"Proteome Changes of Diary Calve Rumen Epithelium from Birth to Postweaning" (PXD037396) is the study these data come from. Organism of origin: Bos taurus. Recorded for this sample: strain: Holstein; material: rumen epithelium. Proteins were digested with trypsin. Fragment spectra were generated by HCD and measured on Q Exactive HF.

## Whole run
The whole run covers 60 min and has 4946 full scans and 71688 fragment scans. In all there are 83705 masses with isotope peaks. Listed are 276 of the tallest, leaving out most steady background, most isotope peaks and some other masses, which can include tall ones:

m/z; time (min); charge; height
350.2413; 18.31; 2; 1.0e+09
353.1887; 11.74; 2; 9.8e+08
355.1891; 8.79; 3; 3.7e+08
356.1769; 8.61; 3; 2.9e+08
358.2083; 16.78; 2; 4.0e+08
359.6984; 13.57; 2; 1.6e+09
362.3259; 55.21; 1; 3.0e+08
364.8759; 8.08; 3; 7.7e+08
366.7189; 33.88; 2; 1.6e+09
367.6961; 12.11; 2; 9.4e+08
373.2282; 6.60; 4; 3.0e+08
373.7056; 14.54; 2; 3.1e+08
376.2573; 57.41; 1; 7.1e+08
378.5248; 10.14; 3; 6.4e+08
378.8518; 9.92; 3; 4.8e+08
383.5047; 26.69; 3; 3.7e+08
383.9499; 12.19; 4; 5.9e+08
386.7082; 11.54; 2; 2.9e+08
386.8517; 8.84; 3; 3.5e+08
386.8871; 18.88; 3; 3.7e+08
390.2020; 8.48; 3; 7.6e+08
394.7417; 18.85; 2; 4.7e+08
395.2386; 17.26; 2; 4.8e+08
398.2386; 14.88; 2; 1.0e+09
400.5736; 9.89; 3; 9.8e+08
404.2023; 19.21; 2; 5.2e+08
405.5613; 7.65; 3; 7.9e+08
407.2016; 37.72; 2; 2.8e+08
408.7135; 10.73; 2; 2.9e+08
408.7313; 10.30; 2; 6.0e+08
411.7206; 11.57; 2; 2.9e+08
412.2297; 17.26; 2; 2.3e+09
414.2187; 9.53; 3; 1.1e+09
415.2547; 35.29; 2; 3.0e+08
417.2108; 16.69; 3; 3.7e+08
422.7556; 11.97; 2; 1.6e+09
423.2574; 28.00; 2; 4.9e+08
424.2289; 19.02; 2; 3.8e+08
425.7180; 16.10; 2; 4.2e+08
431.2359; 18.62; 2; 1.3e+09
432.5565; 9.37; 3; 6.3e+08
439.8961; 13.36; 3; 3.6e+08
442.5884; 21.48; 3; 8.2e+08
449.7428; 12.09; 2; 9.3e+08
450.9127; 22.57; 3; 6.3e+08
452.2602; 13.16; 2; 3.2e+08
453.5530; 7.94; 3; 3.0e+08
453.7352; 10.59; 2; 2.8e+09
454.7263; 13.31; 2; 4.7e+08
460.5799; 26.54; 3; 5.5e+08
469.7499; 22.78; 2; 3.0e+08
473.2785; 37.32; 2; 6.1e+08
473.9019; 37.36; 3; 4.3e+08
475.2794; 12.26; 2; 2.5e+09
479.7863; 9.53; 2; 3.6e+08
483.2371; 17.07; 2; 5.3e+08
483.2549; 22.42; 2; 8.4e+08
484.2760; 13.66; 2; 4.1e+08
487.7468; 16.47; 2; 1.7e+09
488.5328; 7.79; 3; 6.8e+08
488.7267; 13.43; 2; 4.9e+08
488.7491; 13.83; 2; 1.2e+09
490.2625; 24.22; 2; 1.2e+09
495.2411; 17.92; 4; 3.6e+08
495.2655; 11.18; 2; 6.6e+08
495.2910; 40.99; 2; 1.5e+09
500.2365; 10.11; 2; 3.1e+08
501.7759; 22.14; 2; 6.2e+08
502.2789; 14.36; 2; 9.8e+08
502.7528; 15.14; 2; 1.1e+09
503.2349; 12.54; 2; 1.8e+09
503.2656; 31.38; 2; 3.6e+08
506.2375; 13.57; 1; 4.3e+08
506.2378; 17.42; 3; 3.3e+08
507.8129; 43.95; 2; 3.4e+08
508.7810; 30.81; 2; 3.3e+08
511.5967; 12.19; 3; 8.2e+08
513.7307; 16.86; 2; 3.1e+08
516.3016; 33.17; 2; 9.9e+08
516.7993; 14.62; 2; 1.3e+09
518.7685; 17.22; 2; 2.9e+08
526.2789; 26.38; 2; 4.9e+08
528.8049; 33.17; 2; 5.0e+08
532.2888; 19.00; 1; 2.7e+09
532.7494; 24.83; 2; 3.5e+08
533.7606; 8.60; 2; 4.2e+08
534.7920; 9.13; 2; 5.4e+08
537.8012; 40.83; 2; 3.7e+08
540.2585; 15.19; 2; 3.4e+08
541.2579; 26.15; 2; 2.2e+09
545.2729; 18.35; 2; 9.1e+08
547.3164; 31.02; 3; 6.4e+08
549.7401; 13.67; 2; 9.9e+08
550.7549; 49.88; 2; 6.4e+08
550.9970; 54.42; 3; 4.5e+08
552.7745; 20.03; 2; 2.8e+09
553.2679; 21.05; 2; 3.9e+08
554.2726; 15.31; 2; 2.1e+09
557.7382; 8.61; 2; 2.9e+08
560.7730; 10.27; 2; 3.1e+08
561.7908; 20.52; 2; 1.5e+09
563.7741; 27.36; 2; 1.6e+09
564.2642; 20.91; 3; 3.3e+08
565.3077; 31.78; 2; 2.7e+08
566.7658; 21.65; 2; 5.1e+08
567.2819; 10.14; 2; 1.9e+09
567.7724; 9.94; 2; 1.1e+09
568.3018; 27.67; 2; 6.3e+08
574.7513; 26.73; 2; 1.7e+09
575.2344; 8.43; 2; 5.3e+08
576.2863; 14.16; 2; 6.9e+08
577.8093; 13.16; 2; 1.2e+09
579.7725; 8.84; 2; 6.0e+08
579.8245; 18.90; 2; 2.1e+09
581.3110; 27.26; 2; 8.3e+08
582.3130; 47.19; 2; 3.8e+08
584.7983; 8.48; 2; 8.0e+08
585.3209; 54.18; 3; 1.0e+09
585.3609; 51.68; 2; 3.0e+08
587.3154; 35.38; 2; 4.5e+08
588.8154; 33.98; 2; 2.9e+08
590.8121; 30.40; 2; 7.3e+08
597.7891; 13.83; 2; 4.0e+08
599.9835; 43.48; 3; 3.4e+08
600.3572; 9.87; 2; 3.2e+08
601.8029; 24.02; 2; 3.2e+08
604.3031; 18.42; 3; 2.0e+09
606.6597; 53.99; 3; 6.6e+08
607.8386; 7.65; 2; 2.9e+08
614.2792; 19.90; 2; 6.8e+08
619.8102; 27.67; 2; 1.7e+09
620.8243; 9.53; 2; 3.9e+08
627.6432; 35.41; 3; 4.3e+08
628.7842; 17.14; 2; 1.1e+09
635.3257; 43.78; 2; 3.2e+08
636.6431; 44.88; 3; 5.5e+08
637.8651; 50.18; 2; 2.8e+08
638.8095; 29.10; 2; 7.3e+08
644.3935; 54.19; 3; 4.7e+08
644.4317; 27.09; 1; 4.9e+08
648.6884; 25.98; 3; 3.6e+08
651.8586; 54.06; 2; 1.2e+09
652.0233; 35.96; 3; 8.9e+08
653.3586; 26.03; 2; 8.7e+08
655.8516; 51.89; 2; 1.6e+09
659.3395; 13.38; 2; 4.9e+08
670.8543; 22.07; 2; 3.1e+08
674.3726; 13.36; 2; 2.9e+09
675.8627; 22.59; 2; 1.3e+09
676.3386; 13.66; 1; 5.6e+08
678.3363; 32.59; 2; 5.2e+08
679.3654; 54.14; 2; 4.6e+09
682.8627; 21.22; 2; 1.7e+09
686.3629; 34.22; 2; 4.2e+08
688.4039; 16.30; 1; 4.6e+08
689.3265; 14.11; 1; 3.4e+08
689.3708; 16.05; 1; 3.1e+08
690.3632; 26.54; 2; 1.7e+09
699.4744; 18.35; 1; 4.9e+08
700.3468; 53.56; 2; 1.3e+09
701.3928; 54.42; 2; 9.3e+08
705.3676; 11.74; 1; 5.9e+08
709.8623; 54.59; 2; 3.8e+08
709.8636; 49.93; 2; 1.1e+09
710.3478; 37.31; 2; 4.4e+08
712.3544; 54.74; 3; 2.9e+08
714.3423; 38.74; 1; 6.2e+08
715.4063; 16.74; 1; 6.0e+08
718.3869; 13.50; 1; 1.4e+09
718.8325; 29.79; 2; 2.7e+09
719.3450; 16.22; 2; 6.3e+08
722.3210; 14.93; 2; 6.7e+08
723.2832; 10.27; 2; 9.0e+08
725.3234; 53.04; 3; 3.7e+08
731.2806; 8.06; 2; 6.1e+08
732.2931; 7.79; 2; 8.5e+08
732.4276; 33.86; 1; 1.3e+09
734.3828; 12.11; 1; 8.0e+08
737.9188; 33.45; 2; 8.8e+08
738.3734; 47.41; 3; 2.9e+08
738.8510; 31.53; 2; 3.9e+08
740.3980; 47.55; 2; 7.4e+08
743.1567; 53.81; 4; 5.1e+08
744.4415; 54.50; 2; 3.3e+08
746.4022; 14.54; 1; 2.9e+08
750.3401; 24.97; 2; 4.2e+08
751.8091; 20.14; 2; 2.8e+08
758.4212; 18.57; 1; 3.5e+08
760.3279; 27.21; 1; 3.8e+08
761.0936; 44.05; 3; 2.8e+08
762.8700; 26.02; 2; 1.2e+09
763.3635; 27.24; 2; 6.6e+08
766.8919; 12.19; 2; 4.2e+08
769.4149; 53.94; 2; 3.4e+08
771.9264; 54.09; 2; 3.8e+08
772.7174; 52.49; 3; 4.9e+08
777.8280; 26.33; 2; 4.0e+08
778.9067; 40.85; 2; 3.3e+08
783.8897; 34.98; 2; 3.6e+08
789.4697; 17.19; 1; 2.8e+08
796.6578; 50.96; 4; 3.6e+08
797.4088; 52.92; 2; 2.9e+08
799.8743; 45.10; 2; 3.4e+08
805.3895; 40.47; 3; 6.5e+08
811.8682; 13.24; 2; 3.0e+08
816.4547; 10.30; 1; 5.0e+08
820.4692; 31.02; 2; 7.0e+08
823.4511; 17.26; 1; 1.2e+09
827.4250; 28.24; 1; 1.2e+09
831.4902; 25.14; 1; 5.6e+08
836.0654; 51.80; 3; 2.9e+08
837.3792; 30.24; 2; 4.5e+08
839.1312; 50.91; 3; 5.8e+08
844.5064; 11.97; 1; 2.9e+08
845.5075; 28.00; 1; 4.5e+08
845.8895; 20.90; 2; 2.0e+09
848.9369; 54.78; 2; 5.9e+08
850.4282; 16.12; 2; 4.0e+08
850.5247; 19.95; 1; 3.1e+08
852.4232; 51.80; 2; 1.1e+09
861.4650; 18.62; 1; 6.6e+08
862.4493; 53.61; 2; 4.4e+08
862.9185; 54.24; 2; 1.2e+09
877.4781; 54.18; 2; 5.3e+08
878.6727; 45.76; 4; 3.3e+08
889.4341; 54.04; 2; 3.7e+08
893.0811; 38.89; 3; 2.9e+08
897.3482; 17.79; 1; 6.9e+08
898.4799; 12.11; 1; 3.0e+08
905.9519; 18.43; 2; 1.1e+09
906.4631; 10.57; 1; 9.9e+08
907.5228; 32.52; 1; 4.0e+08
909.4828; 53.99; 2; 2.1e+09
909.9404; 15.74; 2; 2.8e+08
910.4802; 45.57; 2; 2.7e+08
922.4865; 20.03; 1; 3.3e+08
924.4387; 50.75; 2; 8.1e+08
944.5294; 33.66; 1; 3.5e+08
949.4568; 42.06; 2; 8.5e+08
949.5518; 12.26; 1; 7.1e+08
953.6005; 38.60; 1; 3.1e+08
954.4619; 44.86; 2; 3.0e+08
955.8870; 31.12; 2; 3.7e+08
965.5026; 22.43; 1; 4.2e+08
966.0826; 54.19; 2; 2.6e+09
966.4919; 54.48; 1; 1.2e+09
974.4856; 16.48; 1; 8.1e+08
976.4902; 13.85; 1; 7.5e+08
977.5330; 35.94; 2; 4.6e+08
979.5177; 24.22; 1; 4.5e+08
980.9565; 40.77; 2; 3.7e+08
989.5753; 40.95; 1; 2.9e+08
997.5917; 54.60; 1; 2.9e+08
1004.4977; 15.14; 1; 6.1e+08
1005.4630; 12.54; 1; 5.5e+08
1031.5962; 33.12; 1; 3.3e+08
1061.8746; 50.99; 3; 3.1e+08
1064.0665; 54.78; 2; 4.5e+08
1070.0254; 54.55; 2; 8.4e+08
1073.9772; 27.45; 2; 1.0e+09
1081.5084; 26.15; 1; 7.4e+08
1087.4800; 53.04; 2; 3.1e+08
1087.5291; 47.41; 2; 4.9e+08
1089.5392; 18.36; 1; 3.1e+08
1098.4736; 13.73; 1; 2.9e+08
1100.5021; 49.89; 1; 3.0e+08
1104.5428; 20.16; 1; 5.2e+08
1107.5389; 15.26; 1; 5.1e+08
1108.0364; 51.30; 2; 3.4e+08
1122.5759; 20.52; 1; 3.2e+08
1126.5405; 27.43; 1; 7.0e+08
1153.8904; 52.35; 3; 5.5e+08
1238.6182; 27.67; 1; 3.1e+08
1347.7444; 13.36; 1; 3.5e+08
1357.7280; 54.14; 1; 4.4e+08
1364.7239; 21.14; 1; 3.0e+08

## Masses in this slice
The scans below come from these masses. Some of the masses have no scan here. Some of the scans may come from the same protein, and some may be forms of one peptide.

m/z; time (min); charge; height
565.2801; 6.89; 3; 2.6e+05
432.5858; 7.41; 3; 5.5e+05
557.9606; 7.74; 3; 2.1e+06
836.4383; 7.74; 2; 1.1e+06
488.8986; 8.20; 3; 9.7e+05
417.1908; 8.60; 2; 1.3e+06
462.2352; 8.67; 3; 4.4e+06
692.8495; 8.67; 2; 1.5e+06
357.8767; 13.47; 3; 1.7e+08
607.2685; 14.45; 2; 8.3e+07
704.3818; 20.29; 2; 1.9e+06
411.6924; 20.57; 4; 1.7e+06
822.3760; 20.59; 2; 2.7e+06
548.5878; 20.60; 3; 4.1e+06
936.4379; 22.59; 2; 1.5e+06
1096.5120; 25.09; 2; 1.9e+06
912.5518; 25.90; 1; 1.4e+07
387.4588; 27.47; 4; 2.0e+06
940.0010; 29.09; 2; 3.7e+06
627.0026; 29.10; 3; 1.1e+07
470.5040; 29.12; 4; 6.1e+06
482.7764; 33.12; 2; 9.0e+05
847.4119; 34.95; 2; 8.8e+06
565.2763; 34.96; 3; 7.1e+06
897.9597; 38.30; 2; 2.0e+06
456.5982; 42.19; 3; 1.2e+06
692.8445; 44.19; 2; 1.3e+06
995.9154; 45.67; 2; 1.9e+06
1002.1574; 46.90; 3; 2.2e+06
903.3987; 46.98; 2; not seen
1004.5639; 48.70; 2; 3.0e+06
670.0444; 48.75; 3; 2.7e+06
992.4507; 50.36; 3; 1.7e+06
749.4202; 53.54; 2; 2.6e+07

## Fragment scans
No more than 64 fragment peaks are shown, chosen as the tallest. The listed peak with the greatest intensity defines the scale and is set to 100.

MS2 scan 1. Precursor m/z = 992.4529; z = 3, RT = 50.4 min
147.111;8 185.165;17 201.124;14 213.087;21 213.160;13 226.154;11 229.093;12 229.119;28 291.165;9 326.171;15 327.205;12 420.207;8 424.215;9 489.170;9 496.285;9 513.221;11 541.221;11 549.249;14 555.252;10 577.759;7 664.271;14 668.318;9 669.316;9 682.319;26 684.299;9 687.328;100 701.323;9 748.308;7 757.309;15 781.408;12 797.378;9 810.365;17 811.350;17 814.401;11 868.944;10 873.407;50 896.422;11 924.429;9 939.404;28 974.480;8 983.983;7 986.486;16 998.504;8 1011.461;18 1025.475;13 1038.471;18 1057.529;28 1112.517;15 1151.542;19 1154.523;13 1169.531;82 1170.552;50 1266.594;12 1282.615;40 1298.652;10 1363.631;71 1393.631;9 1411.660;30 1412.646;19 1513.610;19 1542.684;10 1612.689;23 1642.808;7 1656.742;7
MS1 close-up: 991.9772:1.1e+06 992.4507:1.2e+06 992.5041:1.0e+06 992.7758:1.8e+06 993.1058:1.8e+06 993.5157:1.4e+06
Proposed sequence: TPKPEDIDEEEDDVPDLVENFDEASK
P(correct): 90%
Interpreted peaks:
ion	m/z
y1+	147.111
internal-PDL	326.171
b3+	327.205
y5+	549.249
b10++	577.759
b6+	668.318
y12++	682.319
b13-H2O++	748.308
b13++	757.309
b7+	781.408
y7+	810.365
b8+	896.422
y8+	939.404
b9+	1025.475
y9+	1038.471
y10+	1151.542
b10+	1154.523
y11+	1266.594
y12+	1363.631
b13+	1513.610
b14+	1612.689

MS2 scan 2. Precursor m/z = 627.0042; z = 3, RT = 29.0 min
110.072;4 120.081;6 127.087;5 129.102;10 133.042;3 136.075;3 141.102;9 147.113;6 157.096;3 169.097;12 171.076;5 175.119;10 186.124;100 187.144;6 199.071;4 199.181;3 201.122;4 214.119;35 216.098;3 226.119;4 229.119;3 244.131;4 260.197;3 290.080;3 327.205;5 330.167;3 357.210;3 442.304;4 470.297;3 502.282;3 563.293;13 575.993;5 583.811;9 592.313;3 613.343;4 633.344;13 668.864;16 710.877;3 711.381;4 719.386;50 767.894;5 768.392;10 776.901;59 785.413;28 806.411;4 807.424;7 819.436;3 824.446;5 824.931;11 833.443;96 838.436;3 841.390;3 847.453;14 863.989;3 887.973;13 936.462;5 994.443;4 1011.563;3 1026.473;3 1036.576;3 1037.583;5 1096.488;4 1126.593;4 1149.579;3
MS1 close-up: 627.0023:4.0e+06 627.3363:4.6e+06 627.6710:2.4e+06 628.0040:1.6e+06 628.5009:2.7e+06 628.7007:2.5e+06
Proposed sequence: NVLDTAVYRPHGPNLGR
P(correct): 99%
Interpreted peaks:
ion	m/z
imm(H)	110.072
imm(Y)	136.075
y1+	175.119
a2+	186.124
internal-LD-CO	201.122
b2+	214.119
internal-LD	229.119
b3+	327.205
internal-LDT	330.167
y9++	502.282
y10++	583.811
y6+	613.343
y11++	633.344
y12++	668.864
b13++	710.877
b13++ iso1	711.381
y13++	719.386
b14++	767.894
y14-NH3++	768.392
y14++	776.901
y15-NH3++	824.931
y15++	833.443
y8+	847.453
y10-NH3+	1149.579

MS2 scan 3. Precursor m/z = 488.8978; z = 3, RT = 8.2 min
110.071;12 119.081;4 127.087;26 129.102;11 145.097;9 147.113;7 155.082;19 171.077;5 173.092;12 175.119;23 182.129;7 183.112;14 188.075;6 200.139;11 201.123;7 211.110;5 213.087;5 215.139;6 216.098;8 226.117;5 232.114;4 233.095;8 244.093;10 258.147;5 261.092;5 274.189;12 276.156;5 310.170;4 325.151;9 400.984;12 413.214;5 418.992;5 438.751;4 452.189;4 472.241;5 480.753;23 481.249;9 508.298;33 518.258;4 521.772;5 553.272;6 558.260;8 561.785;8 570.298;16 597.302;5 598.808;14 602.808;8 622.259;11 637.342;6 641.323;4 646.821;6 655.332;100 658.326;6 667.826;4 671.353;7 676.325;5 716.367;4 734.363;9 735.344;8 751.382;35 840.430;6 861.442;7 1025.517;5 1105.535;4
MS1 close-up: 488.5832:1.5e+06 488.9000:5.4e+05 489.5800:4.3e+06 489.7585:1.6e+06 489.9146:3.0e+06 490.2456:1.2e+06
Proposed sequence: MEVDEAEKKEEK
P(correct): 90%
Interpreted peaks:
ion	m/z
y1-H2O+	129.102
y1+	147.113
a2+	233.095
y2-H2O+	258.147
b2+	261.092
y2+	276.156
y9++	553.272
y10++	602.808
y11-H2O++	658.326
y9+	1105.535

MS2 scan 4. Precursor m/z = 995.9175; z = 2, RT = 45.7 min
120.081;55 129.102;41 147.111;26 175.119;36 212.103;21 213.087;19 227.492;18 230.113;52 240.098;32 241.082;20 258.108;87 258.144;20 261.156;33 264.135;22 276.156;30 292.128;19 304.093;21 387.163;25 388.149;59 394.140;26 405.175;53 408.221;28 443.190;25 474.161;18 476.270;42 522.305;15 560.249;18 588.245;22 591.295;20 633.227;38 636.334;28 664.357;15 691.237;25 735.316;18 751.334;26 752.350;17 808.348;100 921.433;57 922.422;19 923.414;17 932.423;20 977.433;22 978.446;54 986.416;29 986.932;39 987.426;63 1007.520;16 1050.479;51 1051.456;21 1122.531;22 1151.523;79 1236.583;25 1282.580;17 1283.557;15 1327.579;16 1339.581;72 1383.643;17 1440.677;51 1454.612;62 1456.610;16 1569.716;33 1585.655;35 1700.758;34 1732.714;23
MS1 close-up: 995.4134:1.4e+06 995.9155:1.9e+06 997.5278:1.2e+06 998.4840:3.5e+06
Proposed sequence: QEFMDGMTELGC[+57.0215]DSIEK with an M+1 precursor
P(correct): 90%
Interpreted peaks:
ion	m/z
imm(F)	120.081
y1-H2O+	129.102
y1+	147.111
a2+	230.113
b2-H2O+	240.098
b2-NH3+	241.082
b2+	258.108
y2-H2O+	258.144
y2+	276.156
internal-MDG	304.093
b3-H2O+	387.163
b3-NH3+	388.149
internal-FMD	394.140
b3+	405.175
y4+	476.270
y5+	591.295
b5-H2O+	633.227
b6-NH3+	691.237
y6+	751.334
y7+	808.348
y8+	921.433
precursor-H2O++	986.416
y9+	1050.479
y10+	1151.523
y11+	1282.580
y12+	1339.581
y13+	1454.612
y14+	1585.655
y15+	1732.714
Further peaks fit a co-eluting peptide: [-17.0265]-QYM[+15.9949]EGFNDELEAFKDR, 2+, precursor 995.93. Ions: y1+ 175.119, y8+ 1007.520, y10+ 1236.583, y11+ 1383.643, y12+ 1440.677, y13+ 1569.716

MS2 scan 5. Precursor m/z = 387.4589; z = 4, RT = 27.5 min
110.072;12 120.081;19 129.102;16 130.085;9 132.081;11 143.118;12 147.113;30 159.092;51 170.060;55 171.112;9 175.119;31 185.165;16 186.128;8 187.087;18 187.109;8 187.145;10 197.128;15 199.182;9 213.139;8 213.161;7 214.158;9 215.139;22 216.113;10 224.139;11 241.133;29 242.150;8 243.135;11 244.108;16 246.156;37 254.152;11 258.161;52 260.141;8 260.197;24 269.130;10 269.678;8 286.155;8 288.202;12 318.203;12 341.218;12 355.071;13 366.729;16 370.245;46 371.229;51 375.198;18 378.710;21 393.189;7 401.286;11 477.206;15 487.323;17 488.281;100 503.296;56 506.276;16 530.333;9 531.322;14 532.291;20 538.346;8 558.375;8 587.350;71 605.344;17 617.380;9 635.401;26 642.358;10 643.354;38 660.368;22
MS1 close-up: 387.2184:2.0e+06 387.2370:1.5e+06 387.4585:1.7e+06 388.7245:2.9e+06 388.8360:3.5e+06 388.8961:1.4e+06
Proposed sequence: QLHDFSSPPHLLR
P(correct): 99%
Interpreted peaks:
ion	m/z
imm(H)	110.072
imm(F)	120.081
y1+	175.119
a2+	214.158
b2-H2O+	224.139
b2+	242.150
y4++	269.678
y2+	288.202
y5++	318.203
y6++	366.729
y3+	401.286
b4-NH3+	477.206
y4+	538.346
y5+	635.401

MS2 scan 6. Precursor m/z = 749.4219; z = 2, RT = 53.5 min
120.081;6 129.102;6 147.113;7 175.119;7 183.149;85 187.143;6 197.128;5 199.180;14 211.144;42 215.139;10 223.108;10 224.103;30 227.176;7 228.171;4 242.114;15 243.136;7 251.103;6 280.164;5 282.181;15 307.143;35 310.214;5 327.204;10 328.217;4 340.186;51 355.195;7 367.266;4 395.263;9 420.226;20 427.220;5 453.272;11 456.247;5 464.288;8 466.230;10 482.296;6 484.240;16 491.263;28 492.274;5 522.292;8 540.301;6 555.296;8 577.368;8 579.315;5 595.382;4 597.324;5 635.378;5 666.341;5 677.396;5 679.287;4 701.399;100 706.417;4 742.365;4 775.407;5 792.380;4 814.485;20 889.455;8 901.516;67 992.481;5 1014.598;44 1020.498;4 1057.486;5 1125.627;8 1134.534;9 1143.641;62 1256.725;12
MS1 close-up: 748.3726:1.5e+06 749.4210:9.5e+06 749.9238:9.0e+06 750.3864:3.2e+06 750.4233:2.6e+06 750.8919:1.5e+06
Proposed sequence: GSPIEISLPIALC[+57.0215]K
P(correct): 99%
Interpreted peaks:
ion	m/z
y1-H2O+	129.102
y1+	147.113
internal-PI-CO	183.149
internal-PI	211.144
internal-IE-CO	215.139
b3-H2O+	224.103
b3+	242.114
internal-IE	243.136
internal-PIA	282.181
y2+	307.143
a4+	327.204
internal-PIE	340.186
b4+	355.195
internal-LPIA	395.263
y3+	420.226
internal-SPIE	427.220
internal-PIEI	453.272
a5+	456.247
b5-H2O+	466.230
b5+	484.240
y4+	491.263
internal-PIEIS	540.301
internal-PIALC[+57.0215]	555.296
b6-H2O+	579.315
b6+	597.324
b7-H2O+	666.341
y12++	677.396
y6+	701.399
y7+	814.485
y8+	901.516
y9+	1014.598
y10-H2O+	1125.627
y10+	1143.641
y11+	1256.725

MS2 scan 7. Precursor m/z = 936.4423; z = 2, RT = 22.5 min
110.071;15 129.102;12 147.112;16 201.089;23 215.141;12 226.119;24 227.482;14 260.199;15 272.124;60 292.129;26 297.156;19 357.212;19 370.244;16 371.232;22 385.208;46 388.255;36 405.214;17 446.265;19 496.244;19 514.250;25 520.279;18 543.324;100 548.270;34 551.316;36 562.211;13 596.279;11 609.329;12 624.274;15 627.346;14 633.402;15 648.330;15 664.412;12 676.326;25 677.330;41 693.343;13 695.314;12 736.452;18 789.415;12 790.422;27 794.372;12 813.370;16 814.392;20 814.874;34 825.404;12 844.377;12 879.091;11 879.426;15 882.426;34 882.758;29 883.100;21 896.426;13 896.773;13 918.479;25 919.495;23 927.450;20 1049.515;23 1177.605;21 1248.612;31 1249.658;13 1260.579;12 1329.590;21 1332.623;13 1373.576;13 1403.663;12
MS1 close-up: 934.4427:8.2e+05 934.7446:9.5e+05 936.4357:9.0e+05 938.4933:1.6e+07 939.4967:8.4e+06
Proposed sequence: VEGNSHAQYVEDPITGR
P(correct): 90%
Interpreted peaks:
ion	m/z
imm(H)	110.071
y4+	446.265
y5+	543.324
a6+	596.279
b6+	624.274
y12++	693.343
b7+	695.314
precursor-H2O++	927.450
y9+	1049.515
y10+	1177.605
y11+	1248.612
b12+	1329.590

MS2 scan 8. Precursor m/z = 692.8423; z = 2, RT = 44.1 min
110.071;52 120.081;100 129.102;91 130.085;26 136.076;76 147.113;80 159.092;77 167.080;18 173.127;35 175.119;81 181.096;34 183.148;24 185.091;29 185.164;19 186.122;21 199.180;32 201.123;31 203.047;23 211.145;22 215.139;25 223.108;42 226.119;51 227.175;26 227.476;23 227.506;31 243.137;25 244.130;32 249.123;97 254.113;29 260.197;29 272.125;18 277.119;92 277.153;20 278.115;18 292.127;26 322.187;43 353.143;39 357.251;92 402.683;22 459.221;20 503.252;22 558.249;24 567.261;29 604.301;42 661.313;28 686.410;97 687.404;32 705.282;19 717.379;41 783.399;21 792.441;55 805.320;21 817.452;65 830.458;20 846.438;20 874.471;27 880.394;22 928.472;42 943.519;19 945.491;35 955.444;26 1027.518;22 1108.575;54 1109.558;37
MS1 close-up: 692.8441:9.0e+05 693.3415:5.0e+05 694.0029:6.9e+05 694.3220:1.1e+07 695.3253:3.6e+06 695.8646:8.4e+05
Proposed sequence: FEYQMSLEPIK
P(correct): 99%
Interpreted peaks:
ion	m/z
imm(F)	120.081
y1-H2O+	129.102
y1-NH3+	130.085
imm(Y)	136.076
y1+	147.113
a2+	249.123
y2+	260.197
b2+	277.119
y3+	357.251
y6+	686.410
y7+	817.452
y8-NH3+	928.472
y9+	1108.575

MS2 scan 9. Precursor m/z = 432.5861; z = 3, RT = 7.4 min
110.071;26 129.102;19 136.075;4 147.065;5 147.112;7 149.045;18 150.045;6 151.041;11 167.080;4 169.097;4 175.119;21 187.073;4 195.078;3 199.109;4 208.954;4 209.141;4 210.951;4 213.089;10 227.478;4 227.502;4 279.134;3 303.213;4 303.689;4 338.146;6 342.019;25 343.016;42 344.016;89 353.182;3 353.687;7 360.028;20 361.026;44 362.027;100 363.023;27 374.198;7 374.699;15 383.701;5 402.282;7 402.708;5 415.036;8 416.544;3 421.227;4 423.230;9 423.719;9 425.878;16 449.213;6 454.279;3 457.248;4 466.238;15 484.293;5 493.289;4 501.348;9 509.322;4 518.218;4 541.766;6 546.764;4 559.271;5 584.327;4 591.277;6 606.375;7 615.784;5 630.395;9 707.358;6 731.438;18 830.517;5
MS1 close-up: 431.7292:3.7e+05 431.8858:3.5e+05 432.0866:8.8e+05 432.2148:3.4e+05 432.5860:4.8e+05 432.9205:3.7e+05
Proposed sequence: KAEHVTEVVKR
P(correct): 99%
Interpreted peaks:
ion	m/z
imm(H)	110.071
y1+	175.119
y2+	303.213
y3+	402.282
b4-NH3+	449.213
b4+	466.238
y8++	484.293
y4+	501.348
y10++	584.327
y5+	630.395
y6+	731.438
y7+	830.517

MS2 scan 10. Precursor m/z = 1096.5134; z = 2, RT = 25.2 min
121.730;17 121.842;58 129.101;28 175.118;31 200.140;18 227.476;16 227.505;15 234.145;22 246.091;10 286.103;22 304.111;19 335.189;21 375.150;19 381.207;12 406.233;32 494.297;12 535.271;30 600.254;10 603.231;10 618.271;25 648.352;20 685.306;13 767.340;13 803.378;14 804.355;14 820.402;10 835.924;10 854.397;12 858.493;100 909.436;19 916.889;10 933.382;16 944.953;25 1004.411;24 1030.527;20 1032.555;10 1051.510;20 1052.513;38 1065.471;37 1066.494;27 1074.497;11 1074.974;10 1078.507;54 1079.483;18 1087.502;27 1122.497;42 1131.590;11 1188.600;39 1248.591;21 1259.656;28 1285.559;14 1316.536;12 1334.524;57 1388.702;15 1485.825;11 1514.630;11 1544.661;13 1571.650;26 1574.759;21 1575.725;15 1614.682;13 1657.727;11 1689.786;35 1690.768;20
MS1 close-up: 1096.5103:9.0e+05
Proposed sequence: SSEAKDGEEAGTGDPLLEATSK
P(correct): 99%
Interpreted peaks:
ion	m/z
y1-H2O+	129.101
internal-AK	200.140
y2+	234.145
b3-H2O+	286.103
b3+	304.111
y3+	335.189
b4+	375.150
y4+	406.233
y5+	535.271
b6-H2O+	600.254
b6+	618.271
y6+	648.352
y8+	858.493
y18++	909.436
b9+	933.382
y19++	944.953
b10+	1004.411
y10+	1030.527
precursor-H2O++	1087.502
y11+	1131.590
y12+	1188.600
y13+	1259.656
b14-H2O+	1316.536
b14+	1334.524
y14+	1388.702
b16+	1544.661
y16+	1574.759
b17+	1657.727
y17+	1689.786

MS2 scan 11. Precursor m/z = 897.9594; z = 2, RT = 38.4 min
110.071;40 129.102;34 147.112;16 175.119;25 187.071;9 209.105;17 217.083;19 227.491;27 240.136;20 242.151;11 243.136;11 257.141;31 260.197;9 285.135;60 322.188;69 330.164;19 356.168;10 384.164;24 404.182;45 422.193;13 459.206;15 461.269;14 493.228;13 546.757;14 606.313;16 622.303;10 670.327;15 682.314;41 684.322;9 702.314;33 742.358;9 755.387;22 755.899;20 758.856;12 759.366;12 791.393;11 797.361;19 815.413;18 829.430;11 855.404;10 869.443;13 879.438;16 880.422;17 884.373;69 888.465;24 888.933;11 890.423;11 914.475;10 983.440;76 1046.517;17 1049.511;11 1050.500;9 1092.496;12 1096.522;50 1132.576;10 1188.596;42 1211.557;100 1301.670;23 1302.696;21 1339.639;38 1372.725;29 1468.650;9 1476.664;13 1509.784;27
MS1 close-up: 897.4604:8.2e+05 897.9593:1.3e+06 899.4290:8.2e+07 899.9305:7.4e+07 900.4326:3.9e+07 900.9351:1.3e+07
Proposed sequence: HFHALGGWGELQNSIK with an M+1 precursor
P(correct): 99%
Interpreted peaks:
ion	m/z
imm(H)	110.071
y1-H2O+	129.102
y1+	147.112
a2+	257.141
y2+	260.197
b2+	285.135
internal-HAL	322.188
internal-FHA	356.168
b3-H2O+	404.182
b3+	422.193
y4+	461.269
b4+	493.228
b10++	546.757
b5+	606.313
y14++	755.387
b14-H2O++	758.856
b15-H2O++	815.413
y8+	888.465
precursor-NH3++	888.933
b10+	1092.496
y11+	1188.596
y12+	1301.670
y13+	1372.725
y14+	1509.784

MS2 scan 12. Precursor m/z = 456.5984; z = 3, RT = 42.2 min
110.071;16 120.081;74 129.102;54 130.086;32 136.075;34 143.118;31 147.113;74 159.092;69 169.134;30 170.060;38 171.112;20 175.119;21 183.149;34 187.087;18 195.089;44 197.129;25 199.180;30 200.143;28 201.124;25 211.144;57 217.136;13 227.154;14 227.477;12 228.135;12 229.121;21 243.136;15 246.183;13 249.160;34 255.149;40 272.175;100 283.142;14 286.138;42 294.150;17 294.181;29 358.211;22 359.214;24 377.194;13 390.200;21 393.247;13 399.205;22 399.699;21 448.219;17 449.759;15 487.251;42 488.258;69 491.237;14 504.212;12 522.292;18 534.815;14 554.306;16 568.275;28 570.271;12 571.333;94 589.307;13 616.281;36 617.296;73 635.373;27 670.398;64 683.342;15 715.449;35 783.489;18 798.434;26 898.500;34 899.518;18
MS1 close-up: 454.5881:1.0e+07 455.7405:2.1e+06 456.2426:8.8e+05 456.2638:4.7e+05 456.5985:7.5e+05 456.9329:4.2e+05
Proposed sequence: WIGLDLVNGKPR
P(correct): 99%
Interpreted peaks:
ion	m/z
imm(W)	159.092
y1+	175.119
y2-NH3+	255.149
y2+	272.175
internal-GLD	286.138
y8++	449.759
y10++	534.815
y5-NH3+	554.306
y5+	571.333
y6+	670.398
y7+	783.489
y8+	898.500

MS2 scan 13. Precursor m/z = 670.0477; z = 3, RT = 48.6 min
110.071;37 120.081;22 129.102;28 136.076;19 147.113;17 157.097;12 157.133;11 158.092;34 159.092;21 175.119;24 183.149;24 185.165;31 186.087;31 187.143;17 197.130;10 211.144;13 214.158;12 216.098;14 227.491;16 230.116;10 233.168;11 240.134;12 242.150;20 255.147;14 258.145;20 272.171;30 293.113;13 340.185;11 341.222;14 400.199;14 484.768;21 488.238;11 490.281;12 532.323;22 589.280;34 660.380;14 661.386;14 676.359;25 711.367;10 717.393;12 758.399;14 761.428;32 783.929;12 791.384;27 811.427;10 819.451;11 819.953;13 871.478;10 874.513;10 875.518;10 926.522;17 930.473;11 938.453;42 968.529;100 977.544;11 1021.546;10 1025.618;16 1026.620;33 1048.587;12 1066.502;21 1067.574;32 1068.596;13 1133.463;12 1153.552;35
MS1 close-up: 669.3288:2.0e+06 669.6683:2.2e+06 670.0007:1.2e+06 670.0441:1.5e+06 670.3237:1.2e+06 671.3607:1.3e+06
Proposed sequence: VLQLSDTAIVPISYHVPR
P(correct): 90%
Interpreted peaks:
ion	m/z
imm(H)	110.071
imm(Y)	136.076
y1-NH3+	158.092
y1+	175.119
a2+	185.165
y2-NH3+	255.147
y2+	272.171
b3+	341.222
internal-YHV	400.199
y8++	484.768
y6+	758.399
b8-NH3+	811.427
b15++	819.451
b15++ iso1	819.953
y7+	871.478
y8+	968.529

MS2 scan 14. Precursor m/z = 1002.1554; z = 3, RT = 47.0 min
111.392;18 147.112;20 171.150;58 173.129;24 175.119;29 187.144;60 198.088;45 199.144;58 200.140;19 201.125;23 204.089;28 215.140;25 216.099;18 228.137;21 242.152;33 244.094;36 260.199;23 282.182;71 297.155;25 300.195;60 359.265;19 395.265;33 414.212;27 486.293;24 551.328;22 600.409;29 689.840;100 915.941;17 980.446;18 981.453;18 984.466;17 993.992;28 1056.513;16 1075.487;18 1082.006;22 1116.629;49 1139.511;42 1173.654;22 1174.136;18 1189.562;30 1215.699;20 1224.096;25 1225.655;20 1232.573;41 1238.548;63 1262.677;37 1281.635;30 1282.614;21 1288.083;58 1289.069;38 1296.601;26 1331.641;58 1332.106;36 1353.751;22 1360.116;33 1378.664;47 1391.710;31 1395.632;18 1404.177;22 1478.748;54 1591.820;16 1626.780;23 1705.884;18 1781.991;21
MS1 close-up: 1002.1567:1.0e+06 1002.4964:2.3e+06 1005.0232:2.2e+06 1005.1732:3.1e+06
Proposed sequence: VVTIQSVDSNMC[+57.0215]C[+57.0215]GTHVSNLSDLQVIK
P(correct): 99%
Interpreted peaks:
ion	m/z
y1+	147.112
a2+	171.150
b2+	199.144
y2+	260.199
b3-H2O+	282.182
b3+	300.195
y3+	359.265
b4-H2O+	395.265
y5+	600.409
y16++	915.941
y17++	981.453
y19++	1082.006
y10+	1116.629
y20++	1139.511
y11+	1215.699
y22++	1232.573
y23-NH3++	1288.083
y23++	1296.601

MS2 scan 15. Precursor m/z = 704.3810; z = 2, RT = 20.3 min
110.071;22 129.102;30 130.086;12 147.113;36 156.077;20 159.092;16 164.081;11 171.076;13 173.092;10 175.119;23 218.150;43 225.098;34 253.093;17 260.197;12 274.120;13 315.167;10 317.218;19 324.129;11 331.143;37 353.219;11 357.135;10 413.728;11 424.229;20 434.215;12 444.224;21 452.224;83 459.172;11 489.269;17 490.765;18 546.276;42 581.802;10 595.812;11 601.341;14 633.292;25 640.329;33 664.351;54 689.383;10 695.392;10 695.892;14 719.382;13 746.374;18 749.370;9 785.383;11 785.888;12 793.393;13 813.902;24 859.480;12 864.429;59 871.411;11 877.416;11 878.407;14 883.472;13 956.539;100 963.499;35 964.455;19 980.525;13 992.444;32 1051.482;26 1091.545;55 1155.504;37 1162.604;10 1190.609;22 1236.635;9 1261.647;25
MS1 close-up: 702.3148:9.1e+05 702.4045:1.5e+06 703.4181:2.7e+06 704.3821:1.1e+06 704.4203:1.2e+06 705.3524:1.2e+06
Proposed sequence: KGEHPGLSIGDVAK
P(correct): 99%
Interpreted peaks:
ion	m/z
imm(H)	110.071
y1-H2O+	129.102
y1-NH3+	130.086
y1+	147.113
y2+	218.150
b3+	315.167
y3+	317.218
internal-GEH	324.129
a4+	424.229
b4-H2O+	434.215
b4+	452.224
y5+	489.269
b11++	546.276
b12++	595.812
y13++	640.329
y7+	689.383
b7+	719.382
y9+	859.480
y10+	956.539
b11+	1091.545
b12+	1190.609
b13+	1261.647

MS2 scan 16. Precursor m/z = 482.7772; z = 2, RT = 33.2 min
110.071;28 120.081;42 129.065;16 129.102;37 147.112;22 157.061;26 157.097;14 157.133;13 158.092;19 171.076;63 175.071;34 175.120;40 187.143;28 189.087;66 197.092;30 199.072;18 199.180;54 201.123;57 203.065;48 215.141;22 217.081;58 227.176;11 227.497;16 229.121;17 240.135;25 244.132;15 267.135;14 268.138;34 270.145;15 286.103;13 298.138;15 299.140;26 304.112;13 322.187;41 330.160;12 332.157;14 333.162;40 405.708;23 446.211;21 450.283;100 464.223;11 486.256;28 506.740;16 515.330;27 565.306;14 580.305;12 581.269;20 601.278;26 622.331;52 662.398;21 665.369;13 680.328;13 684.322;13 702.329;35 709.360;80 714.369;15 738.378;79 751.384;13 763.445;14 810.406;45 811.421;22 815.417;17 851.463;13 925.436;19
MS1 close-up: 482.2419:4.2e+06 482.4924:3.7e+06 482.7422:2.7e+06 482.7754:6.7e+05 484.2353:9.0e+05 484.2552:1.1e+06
Proposed sequence: LLSAYLER
P(correct): 90%
Interpreted peaks:
ion	m/z
y1-NH3+	158.092
y1+	175.120
a2+	199.180
b2+	227.176
y4+	580.305
y6+	738.378
y7+	851.463
Further peaks fit a co-eluting peptide: SDTFINLR, 2+, precursor 483.26. Ions: b2+ 203.065, b3+ 304.112, y4+ 515.330, y5+ 662.398, y6+ 763.445

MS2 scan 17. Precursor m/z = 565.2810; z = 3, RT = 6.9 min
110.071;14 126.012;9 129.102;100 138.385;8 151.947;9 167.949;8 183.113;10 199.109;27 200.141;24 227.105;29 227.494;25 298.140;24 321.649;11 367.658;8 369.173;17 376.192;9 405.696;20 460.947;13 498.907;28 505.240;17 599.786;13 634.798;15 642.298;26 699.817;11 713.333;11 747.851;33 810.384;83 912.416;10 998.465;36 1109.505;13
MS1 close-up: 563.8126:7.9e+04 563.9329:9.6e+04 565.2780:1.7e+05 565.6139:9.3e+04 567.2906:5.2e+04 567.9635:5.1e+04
Proposed sequence: AKPEAAQSTPAHENSR
P(correct): 99%
Interpreted peaks:
ion	m/z
imm(H)	110.071
b2-NH3+	183.113
internal-TP	199.109
b2+	200.141
internal-PE	227.105
internal-PEA	298.140
y5++	321.649
y3+	376.192
y7++	405.696
y4+	505.240
y12++	634.798
y5+	642.298
y6+	713.333
y14++	747.851
y7+	810.384
y9+	998.465
y10-NH3+	1109.505

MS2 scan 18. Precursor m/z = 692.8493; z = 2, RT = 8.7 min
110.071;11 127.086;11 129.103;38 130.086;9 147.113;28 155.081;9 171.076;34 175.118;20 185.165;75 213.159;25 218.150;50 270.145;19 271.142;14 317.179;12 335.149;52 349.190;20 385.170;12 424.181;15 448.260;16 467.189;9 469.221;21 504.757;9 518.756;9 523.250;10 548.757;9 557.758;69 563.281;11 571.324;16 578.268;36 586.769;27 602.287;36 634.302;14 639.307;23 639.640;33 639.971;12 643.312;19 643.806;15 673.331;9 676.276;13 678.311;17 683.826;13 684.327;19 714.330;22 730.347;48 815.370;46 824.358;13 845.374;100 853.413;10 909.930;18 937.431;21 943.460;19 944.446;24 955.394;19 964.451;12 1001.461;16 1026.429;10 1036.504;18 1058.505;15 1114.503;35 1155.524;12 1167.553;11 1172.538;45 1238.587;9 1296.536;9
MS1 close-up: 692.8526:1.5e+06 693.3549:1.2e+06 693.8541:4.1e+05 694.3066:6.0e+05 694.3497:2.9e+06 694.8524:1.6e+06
Proposed sequence: VINDKHDDVMAK
P(correct): 99%
Interpreted peaks:
ion	m/z
imm(H)	110.071
y1-H2O+	129.103
y1-NH3+	130.086
y1+	147.113
a2+	185.165
b2+	213.159
y2+	218.150
y3+	349.190
y4+	448.260
internal-HDDV	467.189
b8++	469.221
b9++	518.756
y5+	563.281
y10-NH3++	578.268
y10++	586.769
y11-H2O++	634.302
y11++	643.312
y6+	678.311
precursor-NH3++	684.327
y7+	815.370
b8+	937.431
y8+	943.460
b9+	1036.504
y9+	1058.505
y10-NH3+	1155.524
b10+	1167.553
y10+	1172.538
b11+	1238.587

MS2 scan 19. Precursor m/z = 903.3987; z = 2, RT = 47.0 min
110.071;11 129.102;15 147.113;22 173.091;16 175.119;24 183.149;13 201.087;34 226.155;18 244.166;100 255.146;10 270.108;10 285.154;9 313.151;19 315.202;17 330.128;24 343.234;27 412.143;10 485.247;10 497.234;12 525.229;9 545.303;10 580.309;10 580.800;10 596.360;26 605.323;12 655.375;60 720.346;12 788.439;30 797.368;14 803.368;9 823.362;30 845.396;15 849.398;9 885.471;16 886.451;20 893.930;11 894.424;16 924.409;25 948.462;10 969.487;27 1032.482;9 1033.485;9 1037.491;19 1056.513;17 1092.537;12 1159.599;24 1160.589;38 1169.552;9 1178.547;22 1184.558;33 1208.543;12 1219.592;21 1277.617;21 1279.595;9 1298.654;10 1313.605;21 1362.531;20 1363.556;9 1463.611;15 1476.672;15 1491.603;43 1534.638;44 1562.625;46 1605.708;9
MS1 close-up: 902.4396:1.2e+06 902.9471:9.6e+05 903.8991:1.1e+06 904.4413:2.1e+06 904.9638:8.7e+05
Proposed sequence: AEEYEFLTPMEEAPK with a sodium ion in place of a proton (+21.982 Da) (unlocalised)
P(correct): 90%
Interpreted peaks:
ion	m/z
y1-H2O+	129.102
y1+	147.113
a2+	173.091
b2+	201.087
y2-H2O+	226.155
y2+	244.166
y3+	315.202
b3+	330.128
y13++	803.368
y7+	823.362
y8+	924.409
y9+	1037.491
y10+	1184.558
y11+	1313.605
y12+	1476.672
b12+	1491.603
a13+	1534.638
b13+	1562.625
y13+	1605.708

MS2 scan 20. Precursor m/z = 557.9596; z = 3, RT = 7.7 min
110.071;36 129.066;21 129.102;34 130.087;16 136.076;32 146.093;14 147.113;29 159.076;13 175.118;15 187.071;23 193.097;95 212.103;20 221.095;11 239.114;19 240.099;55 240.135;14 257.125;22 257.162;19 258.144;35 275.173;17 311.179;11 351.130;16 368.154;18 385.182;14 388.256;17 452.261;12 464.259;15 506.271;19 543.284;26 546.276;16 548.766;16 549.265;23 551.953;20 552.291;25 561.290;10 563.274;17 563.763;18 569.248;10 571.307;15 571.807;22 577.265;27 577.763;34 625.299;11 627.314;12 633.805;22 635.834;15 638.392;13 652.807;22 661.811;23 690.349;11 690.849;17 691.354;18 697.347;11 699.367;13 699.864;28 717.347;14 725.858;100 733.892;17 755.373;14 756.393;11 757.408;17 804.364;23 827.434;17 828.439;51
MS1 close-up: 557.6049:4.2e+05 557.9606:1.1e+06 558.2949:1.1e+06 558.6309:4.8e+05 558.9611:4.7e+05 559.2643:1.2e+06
Proposed sequence: QQQQQQHQHLLQK
P(correct): 99%
Interpreted peaks:
ion	m/z
imm(H)	110.071
y1-H2O+	129.102
y1-NH3+	130.087
y1+	147.113
b2-H2O+	239.114
b2-NH3+	240.099
b2+	257.125
y2-H2O+	257.162
y2-NH3+	258.144
y2+	275.173
b3-NH3+	368.154
b3+	385.182
y3+	388.256
y7++	452.261
precursor-H2O+++	551.953
precursor-NH3+++	552.291
y9-NH3++	571.807
b9-H2O++	577.265
b9-NH3++	577.763
b10-H2O++	633.805
y10-NH3++	635.834
y5+	638.392
b11-H2O++	690.349
b11-NH3++	690.849
b11-NH3++ iso1	691.354
y11-NH3++	699.864

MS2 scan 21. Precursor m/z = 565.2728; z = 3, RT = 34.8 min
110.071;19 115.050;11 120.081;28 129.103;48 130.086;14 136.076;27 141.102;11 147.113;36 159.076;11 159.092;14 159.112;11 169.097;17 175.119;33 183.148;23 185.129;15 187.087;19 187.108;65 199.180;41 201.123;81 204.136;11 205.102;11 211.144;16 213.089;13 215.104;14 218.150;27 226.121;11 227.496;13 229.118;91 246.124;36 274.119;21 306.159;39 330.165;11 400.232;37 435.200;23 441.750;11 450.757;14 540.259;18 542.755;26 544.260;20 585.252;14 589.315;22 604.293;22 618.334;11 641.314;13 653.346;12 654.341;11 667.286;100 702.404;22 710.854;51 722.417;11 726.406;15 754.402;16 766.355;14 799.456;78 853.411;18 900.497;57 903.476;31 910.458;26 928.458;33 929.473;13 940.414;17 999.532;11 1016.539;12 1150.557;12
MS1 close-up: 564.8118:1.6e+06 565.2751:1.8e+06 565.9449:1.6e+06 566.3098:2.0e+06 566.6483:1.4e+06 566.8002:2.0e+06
Proposed sequence: SWNRPISSVTMEMR
P(correct): 99%
Interpreted peaks:
ion	m/z
imm(W)	159.092
y1+	175.119
a2+	246.124
b2+	274.119
y2+	306.159
y3+	435.200
b4+	544.260
b5+	641.314
y5+	667.286
y12++	710.854
a6+	726.406
b6+	754.402
y6+	766.355
b8-H2O+	910.458
b8+	928.458
y8+	940.414
y10+	1150.557
Further peaks fit a co-eluting peptide: VETPLEEAIK, 2+, precursor 564.81. Ions: y1+ 147.113, b2+ 229.118, b3+ 330.165, y5+ 589.315, y6+ 702.404, y7+ 799.456, y8+ 900.497

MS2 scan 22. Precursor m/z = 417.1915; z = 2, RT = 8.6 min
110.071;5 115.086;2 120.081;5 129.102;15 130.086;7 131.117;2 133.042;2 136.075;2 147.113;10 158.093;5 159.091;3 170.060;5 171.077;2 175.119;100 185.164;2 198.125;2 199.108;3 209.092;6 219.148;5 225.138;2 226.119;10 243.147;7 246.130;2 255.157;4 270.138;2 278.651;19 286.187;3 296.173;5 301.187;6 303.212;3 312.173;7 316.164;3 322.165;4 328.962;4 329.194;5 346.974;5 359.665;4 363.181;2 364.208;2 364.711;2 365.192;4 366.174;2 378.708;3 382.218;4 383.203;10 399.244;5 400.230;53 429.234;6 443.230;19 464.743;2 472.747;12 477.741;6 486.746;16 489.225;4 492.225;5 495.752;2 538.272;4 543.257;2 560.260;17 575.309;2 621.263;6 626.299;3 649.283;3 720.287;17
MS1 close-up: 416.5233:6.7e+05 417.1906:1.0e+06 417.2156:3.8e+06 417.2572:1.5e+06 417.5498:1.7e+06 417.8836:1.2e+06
Proposed sequence: IC[+57.0215]AC[+57.0215]PGR
P(correct): 98%
Interpreted peaks:
ion	m/z
imm(C(cam))	133.042
y1-NH3+	158.093
y1+	175.119
a2+	246.130
y3-NH3+	312.173
y3+	329.194
y4+	489.225
y5+	560.260
y6+	720.287

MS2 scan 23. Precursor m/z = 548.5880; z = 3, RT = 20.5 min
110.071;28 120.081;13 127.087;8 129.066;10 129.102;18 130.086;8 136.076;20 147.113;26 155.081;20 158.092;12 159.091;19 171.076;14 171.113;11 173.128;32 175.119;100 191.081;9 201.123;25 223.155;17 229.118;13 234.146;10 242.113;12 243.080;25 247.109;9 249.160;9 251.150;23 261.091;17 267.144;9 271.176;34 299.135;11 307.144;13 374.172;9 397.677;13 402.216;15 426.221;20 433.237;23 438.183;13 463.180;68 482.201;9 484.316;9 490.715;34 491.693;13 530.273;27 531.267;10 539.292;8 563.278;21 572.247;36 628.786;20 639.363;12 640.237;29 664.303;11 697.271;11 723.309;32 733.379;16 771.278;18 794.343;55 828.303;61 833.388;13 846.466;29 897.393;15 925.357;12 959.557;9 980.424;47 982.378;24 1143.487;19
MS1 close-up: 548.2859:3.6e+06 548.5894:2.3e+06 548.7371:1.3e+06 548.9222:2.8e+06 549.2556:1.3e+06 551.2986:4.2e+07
Proposed sequence: AGSTALYWAC[+57.0215]HGGHR
P(correct): 99%
Interpreted peaks:
ion	m/z
imm(H)	110.071
b2+	129.066
imm(Y)	136.076
y1-NH3+	158.092
imm(W)	159.091
y1+	175.119
b4-H2O+	299.135
y7++	397.677
y4+	426.221
y8-NH3++	482.201
y8++	490.715
y5+	563.278
y9++	572.247
y10++	628.786
y11++	664.303
y6+	723.309
y7+	794.343
y8+	980.424
y9+	1143.487
Further peaks fit a co-eluting peptide: LGPGMSDMC[+57.0215]K, 2+, precursor 548.23. Ions: y1+ 147.113, b2+ 171.113, y2+ 307.144, y3+ 438.183, y5+ 640.237, y6+ 771.278, y7+ 828.303, y8+ 925.357, y9+ 982.378

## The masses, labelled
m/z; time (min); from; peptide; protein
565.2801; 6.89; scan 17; AKPEAAQSTPAHENSR; CORO7
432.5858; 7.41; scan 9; KAEHVTEVVKR; TP63
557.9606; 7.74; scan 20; QQQQQQHQHLLQK; TP63
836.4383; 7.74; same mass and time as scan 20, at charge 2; QQQQQQHQHLLQK; TP63
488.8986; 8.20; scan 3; MEVDEAEKKEEK; PSMD1
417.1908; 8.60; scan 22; IC[+57.0215]AC[+57.0215]PGR; TP63
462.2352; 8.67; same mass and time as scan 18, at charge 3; VINDKHDDVMAK; PSMD1
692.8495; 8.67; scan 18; VINDKHDDVMAK; PSMD1
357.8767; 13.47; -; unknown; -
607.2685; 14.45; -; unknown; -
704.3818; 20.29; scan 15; KGEHPGLSIGDVAK; HMGB1
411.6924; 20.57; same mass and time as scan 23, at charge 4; AGSTALYWAC[+57.0215]HGGHR; OSTF1
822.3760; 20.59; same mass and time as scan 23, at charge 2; AGSTALYWAC[+57.0215]HGGHR; OSTF1
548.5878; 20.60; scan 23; AGSTALYWAC[+57.0215]HGGHR; OSTF1
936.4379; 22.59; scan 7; VEGNSHAQYVEDPITGR; TP63
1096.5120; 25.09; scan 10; SSEAKDGEEAGTGDPLLEATSK; CDC37
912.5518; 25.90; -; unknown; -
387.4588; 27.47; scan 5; QLHDFSSPPHLLR; TP63
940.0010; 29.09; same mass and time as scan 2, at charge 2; NVLDTAVYRPHGPNLGR; Mucin-21 (A0AAA9S8N5)
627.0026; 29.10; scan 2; NVLDTAVYRPHGPNLGR; Mucin-21 (A0AAA9S8N5)
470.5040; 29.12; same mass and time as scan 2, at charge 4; NVLDTAVYRPHGPNLGR; Mucin-21 (A0AAA9S8N5)
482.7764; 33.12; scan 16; LLSAYLER; NUP160
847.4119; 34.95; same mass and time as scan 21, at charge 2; SWNRPISSVTMEMR; Mucin-21 (A0AAA9S8N5)
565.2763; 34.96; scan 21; SWNRPISSVTMEMR; Mucin-21 (A0AAA9S8N5)
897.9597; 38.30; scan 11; HFHALGGWGELQNSIK with an M+1 precursor; LTA4H
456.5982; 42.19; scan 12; WIGLDLVNGKPR; TCP1
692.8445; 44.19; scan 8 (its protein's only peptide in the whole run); FEYQMSLEPIK; ITGA1 (rests on one peptide)
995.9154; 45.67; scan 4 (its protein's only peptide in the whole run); QEFMDGMTELGC[+57.0215]DSIEK with an M+1 precursor; DCUN1D1 (rests on one peptide)
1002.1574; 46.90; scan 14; VVTIQSVDSNMC[+57.0215]C[+57.0215]GTHVSNLSDLQVIK; a variant or close relative of AARSD1
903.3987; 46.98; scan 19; AEEYEFLTPMEEAPK + a sodium ion in place of a proton (+21.982 Da) (site open); ARHGDIA
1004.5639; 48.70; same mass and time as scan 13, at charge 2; VLQLSDTAIVPISYHVPR; CORO7
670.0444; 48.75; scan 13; VLQLSDTAIVPISYHVPR; CORO7
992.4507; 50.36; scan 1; TPKPEDIDEEEDDVPDLVENFDEASK; BTF3L4
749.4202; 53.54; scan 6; GSPIEISLPIALC[+57.0215]K; LTA4H

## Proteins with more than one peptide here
- Scans 2 and 21: 2 peptides of Mucin-21 (A0AAA9S8N5). These scans cover residues 268-284 and 303-316 of its 322 residues.
- Scans 3 and 18: 2 peptides of 26S proteasome non-ATPase regulatory subunit 1 (PSMD1, A0AAA9TQK0). These scans cover residues 723-734 and 861-872 of its 960 residues.
- Scans 5, 7, 9, 20 and 22: 5 peptides of Tumor protein 63 (p63) (TP63, F1MKA9). These scans cover residues 233-243, 267-283, 344-350, 437-449 and 606-618 of its 680 residues.
- Scans 6 and 11: 2 peptides of Leukotriene A-4 hydrolase (LTA4H, Q3SZH7). These scans cover residues 84-97 and 340-355 of its 611 residues.
- Scans 13 and 17: 2 peptides of Coronin-7 (CORO7, Q0V8F1). These scans cover residues 199-214 and 330-347 of its 915 residues.